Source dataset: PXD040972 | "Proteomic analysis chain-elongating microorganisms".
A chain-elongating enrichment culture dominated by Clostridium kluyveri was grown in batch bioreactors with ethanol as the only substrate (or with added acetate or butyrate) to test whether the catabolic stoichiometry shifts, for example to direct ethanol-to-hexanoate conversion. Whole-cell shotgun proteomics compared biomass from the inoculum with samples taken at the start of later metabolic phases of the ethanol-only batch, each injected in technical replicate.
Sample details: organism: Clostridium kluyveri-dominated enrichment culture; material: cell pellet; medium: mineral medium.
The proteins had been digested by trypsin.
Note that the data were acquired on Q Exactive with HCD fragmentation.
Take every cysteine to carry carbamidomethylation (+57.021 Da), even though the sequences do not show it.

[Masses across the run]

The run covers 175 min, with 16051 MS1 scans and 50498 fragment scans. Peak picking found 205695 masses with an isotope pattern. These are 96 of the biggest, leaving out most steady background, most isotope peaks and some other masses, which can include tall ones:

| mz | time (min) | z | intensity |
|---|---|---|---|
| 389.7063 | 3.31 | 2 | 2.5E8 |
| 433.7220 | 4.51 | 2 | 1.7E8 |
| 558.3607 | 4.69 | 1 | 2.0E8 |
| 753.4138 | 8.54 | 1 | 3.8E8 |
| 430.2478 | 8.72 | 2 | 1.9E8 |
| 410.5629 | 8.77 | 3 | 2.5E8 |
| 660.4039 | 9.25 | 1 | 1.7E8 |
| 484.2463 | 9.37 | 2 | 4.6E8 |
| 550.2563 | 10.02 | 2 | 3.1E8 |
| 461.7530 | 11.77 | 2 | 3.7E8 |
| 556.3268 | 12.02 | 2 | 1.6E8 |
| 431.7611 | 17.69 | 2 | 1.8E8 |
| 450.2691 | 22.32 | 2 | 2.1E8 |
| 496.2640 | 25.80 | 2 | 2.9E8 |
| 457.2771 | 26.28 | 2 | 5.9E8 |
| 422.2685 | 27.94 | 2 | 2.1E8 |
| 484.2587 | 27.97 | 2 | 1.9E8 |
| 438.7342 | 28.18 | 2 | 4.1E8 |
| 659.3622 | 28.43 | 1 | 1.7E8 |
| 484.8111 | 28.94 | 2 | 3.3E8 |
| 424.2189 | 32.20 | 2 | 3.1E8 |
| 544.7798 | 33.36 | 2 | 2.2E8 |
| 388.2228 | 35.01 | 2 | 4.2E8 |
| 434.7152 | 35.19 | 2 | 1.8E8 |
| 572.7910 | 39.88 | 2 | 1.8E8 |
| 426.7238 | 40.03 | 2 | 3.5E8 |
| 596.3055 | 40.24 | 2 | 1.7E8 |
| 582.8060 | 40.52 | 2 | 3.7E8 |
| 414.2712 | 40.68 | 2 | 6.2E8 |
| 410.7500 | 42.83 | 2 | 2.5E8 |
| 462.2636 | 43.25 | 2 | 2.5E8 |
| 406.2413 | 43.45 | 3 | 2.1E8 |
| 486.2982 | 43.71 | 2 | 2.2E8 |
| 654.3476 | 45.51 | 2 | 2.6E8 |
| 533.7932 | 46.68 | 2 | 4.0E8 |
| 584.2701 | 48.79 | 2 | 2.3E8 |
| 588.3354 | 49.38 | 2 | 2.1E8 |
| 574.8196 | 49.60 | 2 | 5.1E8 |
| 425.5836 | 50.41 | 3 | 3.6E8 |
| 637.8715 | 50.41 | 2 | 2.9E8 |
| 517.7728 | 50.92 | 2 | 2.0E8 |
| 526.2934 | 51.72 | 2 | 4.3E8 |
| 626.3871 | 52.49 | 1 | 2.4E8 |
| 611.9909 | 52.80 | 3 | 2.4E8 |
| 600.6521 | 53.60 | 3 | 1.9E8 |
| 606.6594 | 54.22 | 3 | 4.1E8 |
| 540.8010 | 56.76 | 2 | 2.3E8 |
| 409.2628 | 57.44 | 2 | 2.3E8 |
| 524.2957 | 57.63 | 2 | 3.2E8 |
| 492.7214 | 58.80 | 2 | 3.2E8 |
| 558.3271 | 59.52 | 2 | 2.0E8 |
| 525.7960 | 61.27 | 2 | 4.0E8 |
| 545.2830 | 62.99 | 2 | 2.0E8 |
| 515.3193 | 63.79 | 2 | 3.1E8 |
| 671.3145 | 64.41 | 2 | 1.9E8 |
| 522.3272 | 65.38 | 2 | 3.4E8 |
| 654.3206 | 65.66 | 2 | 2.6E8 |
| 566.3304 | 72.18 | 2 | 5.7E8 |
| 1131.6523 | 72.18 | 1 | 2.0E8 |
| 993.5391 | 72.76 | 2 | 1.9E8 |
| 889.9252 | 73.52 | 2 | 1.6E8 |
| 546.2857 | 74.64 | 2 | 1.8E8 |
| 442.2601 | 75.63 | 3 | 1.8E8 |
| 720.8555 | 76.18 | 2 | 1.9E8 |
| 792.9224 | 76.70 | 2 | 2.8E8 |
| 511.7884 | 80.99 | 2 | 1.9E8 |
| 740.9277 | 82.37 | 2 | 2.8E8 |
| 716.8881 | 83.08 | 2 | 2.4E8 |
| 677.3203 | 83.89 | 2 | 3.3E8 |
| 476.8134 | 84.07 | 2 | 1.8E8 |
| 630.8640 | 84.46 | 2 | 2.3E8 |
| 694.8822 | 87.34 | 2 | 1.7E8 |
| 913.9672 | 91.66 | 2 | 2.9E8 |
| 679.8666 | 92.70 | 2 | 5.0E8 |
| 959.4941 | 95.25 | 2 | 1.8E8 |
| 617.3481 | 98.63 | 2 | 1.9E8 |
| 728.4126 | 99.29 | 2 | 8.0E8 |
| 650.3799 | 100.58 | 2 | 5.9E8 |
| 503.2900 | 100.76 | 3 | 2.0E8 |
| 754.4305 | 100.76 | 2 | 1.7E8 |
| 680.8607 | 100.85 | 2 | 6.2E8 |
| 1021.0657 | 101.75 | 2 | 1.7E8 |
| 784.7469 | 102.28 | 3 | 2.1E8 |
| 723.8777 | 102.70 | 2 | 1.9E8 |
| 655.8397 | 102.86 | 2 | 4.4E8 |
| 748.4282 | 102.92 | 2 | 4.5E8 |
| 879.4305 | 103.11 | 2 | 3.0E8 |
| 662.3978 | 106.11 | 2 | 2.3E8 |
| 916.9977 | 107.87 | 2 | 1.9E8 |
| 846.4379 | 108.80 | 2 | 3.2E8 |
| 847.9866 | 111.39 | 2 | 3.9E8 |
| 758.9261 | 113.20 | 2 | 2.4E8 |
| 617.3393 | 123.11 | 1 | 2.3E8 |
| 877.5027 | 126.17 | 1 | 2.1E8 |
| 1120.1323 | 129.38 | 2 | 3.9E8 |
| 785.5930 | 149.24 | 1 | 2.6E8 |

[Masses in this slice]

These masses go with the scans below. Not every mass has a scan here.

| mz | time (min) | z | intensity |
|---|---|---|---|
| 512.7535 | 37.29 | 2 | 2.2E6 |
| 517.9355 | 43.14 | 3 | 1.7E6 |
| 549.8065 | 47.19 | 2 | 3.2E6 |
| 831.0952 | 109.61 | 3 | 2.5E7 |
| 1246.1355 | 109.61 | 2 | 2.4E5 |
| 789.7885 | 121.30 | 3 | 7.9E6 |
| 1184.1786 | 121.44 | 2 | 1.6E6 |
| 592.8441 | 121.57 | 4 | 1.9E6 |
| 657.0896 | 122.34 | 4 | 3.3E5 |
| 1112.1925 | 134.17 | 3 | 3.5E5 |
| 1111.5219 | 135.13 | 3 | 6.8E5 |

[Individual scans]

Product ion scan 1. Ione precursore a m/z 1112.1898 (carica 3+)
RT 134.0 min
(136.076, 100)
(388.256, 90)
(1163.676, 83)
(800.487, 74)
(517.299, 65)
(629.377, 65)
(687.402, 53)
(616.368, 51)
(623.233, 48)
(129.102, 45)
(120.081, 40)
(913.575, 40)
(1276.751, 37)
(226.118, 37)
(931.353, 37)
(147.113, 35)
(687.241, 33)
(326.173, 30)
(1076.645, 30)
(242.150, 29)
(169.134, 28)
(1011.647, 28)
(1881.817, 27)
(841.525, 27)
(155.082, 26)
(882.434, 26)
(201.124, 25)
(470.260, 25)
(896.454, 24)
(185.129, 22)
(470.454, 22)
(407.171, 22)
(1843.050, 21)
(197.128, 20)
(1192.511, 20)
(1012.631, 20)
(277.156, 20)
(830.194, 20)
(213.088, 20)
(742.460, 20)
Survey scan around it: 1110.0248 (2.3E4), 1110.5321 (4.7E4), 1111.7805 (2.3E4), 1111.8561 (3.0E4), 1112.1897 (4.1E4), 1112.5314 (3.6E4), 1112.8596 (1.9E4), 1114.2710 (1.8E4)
Fragment annotation:
147.11 → y(1) +K
388.26 → y(4) +GLA
517.30 → y(5) +E
616.37 → y(6) +V
687.40 → y(7) +A
800.49 → y(8) +I
913.58 → y(9) +I
1076.65 → y(10) +Y
1163.68 → y(11) +S
1276.75 → y(12) +L
931.35 → b(8)
129.10 → y(1)-H2O
201.12 → y(2)-NH3
623.23 → b(6)-CH4SO
1192.51 → b(11)-CH4SO
169.13 → internal-PV-CO
185.13 → internal-IA
197.13 → internal-PV
242.15 → internal-GLA
277.16 → internal-YL
326.17 → internal-PVE
120.08 → imm(F)
136.08 → imm(Y)
First choice: YGMM[Oxidation]GMPFPVEYGGSGTDYLSYIIAVEGLAK via the M+2 peak
Certainty: 0.30
Other contenders: YGM[Oxidation]MGMPFPVEYGGSGTDYLSYIIAVEGLAK via the M+2 peak (0.30); YGMMGM[Oxidation]PFPVEYGGSGTDYLSYIIAVEGLAK via the M+2 peak (0.30)
Positional isomers that this scan does not fully resolve.

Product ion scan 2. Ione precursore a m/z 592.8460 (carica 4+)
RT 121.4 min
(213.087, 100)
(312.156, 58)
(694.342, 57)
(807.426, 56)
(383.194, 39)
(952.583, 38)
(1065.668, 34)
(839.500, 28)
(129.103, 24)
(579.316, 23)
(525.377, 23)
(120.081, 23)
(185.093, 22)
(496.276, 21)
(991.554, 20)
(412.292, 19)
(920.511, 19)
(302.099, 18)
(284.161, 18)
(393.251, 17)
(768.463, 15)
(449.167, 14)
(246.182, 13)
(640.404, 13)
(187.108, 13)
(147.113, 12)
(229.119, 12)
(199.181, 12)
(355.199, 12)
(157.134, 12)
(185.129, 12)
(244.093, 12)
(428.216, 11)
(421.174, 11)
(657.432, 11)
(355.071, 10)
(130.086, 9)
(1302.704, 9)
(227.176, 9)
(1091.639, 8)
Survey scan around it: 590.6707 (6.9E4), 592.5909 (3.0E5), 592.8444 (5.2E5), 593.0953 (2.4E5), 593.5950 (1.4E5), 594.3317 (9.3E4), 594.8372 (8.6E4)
Fragment annotation:
147.11 → y(1) +K
246.18 → y(2) +V
393.25 → y(3) +F
579.32 → y(5) +AD
694.34 → y(6) +D
807.43 → y(7) +L
920.51 → y(8) +I
991.55 → y(9) +A
496.28 → y(9)++
1302.70 → y(12) +PDV
412.29 → b(4)
525.38 → b(5) +I
640.40 → b(6) +D
768.46 → b(7) +Q
839.50 → b(8) +A
952.58 → b(9) +L
1065.67 → b(10) +I
129.10 → y(1)-H2O
130.09 → y(1)-NH3
157.13 → internal-AL-CO
185.09 → internal-PD-CO
185.13 → internal-AL
199.18 → internal-LI-CO
213.09 → internal-PD
227.18 → internal-LI
229.12 → internal-ID
244.09 → internal-DQ
302.10 → internal-DAD
312.16 → internal-PDV
383.19 → internal-PDVA
428.22 → internal-IDQA
449.17 → internal-DADF
120.08 → imm(F)
First choice: KVALIDQALIPDVAILDADFVK via the M+1 peak
Certainty: 0.99

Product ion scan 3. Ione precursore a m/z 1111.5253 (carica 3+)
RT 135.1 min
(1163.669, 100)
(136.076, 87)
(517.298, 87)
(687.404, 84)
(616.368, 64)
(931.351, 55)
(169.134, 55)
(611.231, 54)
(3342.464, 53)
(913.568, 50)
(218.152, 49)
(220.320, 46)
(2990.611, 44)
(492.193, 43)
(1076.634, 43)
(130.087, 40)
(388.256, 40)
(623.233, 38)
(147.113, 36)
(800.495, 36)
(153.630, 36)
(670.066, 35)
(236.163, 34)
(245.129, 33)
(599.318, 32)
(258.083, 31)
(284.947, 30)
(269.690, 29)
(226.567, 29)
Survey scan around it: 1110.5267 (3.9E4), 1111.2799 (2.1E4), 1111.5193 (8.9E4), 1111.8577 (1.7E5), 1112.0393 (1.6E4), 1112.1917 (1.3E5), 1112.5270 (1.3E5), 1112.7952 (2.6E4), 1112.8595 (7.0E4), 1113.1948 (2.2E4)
Fragment annotation:
147.11 → y(1) +K
218.15 → y(2) +A
388.26 → y(4) +GL
517.30 → y(5) +E
616.37 → y(6) +V
687.40 → y(7) +A
800.50 → y(8) +I
913.57 → y(9) +I
1076.63 → y(10) +Y
1163.67 → y(11) +S
931.35 → b(8)
130.09 → y(1)-NH3
492.19 → b(5)-CH4SO
623.23 → b(6)-CH4SO
245.13 → internal-PF
136.08 → imm(Y)
First choice: YGMM[Oxidation]GMPFPVEYGGSGTDYLSYIIAVEGLAK
Certainty: 0.30
Other contenders: YGM[Oxidation]MGMPFPVEYGGSGTDYLSYIIAVEGLAK (0.30); YGMMGM[Oxidation]PFPVEYGGSGTDYLSYIIAVEGLAK (0.25)
Positional isomers that this scan does not fully resolve.

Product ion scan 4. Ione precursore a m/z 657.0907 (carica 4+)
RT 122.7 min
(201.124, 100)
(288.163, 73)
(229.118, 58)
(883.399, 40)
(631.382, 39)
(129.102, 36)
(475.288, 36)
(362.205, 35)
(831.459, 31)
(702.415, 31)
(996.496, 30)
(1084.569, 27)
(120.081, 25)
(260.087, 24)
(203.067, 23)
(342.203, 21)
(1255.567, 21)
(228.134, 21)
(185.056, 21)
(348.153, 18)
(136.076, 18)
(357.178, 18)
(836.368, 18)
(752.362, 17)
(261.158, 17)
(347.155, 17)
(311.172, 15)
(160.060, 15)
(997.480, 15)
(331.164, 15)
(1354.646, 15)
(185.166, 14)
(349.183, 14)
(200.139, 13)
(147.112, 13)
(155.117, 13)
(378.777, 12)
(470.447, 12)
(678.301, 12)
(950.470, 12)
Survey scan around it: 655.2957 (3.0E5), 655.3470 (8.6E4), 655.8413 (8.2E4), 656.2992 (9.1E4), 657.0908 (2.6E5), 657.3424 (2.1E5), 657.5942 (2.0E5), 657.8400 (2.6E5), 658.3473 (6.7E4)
Fragment annotation:
147.11 → y(1) +K
261.16 → y(2) +N
362.21 → y(3) +T
475.29 → y(4) +I
631.38 → y(6) +GV
702.42 → y(7) +A
831.46 → y(8) +E
229.12 → b(2) +DL
752.36 → b(7)
883.40 → b(8) +M
996.50 → b(9) +I
1255.57 → b(12) +SDG
1354.65 → b(13) +V
129.10 → y(1)-H2O
201.12 → a(2)
185.06 → internal-SD-H2O
203.07 → internal-SD
228.13 → internal-AGV
260.09 → internal-SDG
342.20 → internal-VEL
357.18 → internal-VEAG
First choice: DLGIHSEMISDGVVELVEAGVITNK
Certainty: 0.99

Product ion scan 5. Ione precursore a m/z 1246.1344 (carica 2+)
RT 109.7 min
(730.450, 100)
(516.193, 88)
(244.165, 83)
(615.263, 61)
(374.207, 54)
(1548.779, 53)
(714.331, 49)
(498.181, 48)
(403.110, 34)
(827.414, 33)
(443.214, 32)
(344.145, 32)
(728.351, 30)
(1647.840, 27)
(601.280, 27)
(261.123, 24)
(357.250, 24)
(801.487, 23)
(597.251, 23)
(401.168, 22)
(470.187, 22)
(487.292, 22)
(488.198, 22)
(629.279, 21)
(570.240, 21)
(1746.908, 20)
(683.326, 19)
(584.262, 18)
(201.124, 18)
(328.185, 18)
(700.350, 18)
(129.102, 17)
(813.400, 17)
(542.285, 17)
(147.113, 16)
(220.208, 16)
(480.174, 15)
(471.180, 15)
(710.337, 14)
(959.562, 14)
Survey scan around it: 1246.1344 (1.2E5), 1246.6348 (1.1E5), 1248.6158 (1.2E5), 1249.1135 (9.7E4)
Fragment annotation:
147.11 → y(1) +K
244.17 → y(2) +P
357.25 → y(3) +L
730.45 → y(6) +PYL
801.49 → y(7) +A
959.56 → y(9) +SA
401.17 → b(4)
516.19 → b(5) +D
629.28 → b(6) +I
728.35 → b(7) +V
827.41 → b(8) +V
129.10 → y(1)-H2O
498.18 → b(5)-H2O
710.34 → b(7)-H2O
488.20 → a(5)
601.28 → a(6)
700.35 → a(7)
261.12 → internal-PY
328.19 → internal-DIV
344.15 → internal-DDI
374.21 → internal-PYL
403.11 → internal-GDDD
443.21 → internal-DDIV
487.29 → internal-PYLL
First choice: IGDDDIVVVGGTENM[Oxidation]SAAPYLLPK via the M+1 peak
Certainty: 0.85

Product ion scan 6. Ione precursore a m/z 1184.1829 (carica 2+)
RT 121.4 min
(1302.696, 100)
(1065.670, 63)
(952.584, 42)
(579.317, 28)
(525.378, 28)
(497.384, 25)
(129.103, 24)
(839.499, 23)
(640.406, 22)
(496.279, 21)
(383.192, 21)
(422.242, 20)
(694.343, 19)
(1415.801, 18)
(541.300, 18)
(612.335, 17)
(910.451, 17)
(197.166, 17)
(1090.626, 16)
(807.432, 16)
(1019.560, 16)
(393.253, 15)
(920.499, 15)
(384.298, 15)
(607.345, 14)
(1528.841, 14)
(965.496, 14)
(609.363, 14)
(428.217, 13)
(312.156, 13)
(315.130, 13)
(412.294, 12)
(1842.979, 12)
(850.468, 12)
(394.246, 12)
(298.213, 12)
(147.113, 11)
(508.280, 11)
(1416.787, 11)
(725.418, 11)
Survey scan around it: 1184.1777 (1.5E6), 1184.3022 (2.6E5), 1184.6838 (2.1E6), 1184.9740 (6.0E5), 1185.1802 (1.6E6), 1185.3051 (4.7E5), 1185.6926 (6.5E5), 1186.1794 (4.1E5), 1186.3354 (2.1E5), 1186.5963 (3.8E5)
Fragment annotation:
147.11 → y(1) +K
393.25 → y(3) +FV
508.28 → y(4) +D
579.32 → y(5) +A
694.34 → y(6) +D
807.43 → y(7) +L
920.50 → y(8) +I
1090.63 → y(10) +VA
1302.70 → y(12) +PD
1415.80 → y(13) +I
1842.98 → y(17)
412.29 → b(4)
525.38 → b(5) +I
640.41 → b(6) +D
839.50 → b(8) +QA
952.58 → b(9) +L
1065.67 → b(10) +I
129.10 → y(1)-H2O
384.30 → a(4)
497.38 → a(5)
298.21 → internal-ALI
312.16 → internal-PDV
315.13 → internal-DQA
383.19 → internal-PDVA
428.22 → internal-IDQA
496.28 → internal-PDVAI
609.36 → internal-PDVAIL
First choice: KVALIDQALIPDVAILDADFVK
Certainty: 0.99

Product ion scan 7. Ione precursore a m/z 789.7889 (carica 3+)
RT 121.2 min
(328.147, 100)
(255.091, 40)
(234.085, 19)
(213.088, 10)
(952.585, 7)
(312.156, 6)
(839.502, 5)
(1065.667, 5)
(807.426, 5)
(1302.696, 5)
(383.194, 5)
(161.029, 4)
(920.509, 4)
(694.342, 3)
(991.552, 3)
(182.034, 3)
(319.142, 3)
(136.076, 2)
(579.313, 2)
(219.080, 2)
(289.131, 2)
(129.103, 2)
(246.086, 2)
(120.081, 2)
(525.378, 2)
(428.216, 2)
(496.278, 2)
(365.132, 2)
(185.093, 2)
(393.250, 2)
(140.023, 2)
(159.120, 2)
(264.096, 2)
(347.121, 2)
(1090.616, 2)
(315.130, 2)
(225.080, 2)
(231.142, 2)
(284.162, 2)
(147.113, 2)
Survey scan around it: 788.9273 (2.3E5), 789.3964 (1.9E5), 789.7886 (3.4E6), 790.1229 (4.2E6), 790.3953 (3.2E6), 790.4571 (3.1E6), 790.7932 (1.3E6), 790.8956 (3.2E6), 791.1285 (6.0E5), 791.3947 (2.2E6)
The same neutral mass as scan 6, in a different charge state and at about the same time. The peaks in common include that scan's y(1), y(3), y(5), y(6), y(7), y(8), y(10) and y(12).
Fragment annotation:
147.11 → y(1) +K
393.25 → y(3) +FV
579.31 → y(5) +AD
694.34 → y(6) +D
807.43 → y(7) +L
920.51 → y(8) +I
991.55 → y(9) +A
496.28 → y(9)++
1090.62 → y(10) +V
1302.70 → y(12) +PD
525.38 → b(5)
839.50 → b(8) +DQA
952.59 → b(9) +L
1065.67 → b(10) +I
129.10 → y(1)-H2O
120.08 → imm(F)
First choice: KVALIDQALIPDVAILDADFVK
Certainty: 0.99

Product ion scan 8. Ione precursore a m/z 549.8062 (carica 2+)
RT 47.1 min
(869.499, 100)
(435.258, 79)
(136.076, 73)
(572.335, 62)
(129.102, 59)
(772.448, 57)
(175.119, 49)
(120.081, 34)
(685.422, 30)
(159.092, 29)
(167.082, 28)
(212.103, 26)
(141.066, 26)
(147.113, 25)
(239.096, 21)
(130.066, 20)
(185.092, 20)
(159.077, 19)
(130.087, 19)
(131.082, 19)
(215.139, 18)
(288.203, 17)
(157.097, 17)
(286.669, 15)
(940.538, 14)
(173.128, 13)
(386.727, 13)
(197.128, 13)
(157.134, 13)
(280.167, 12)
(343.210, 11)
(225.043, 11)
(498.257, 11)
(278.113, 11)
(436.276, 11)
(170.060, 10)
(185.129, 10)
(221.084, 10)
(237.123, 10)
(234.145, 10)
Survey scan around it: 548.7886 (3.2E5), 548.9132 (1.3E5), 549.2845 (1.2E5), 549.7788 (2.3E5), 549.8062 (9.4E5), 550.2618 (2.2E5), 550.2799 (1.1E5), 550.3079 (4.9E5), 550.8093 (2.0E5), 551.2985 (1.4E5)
Fragment annotation:
175.12 → y(1) +R
288.20 → y(2) +I
572.34 → y(4) +HF
685.42 → y(5) +L
343.21 → y(5)++
772.45 → y(6) +S
386.73 → y(6)++
869.50 → y(7) +P
435.26 → y(7)++
940.54 → y(8) +A
159.08 → b(2) +AS
141.07 → b(2)-H2O
212.10 → b(3)-H2O
131.08 → a(2)
157.10 → internal-PS-CO
167.08 → internal-PS-H2O
185.09 → internal-PS
120.08 → imm(F)
First choice: ASAPSLHFIR
Certainty: 0.99

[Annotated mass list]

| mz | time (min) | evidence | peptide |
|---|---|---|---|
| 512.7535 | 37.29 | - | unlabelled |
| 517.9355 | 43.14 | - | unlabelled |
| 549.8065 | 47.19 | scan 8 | ASAPSLHFIR |
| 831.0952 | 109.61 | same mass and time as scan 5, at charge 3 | IGDDDIVVVGGTENM[Oxidation]SAAPYLLPK via the M+1 peak |
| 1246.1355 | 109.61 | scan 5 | IGDDDIVVVGGTENM[Oxidation]SAAPYLLPK via the M+1 peak |
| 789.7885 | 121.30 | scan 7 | KVALIDQALIPDVAILDADFVK |
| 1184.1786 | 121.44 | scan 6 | KVALIDQALIPDVAILDADFVK |
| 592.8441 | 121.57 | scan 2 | KVALIDQALIPDVAILDADFVK via the M+1 peak |
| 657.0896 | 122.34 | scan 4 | DLGIHSEMISDGVVELVEAGVITNK |
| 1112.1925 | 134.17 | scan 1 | YGMM[Oxidation]GMPFPVEYGGSGTDYLSYIIAVEGLAK via the M+2 peak (site uncertain) |
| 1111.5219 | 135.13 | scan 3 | YGMM[Oxidation]GMPFPVEYGGSGTDYLSYIIAVEGLAK (site uncertain) |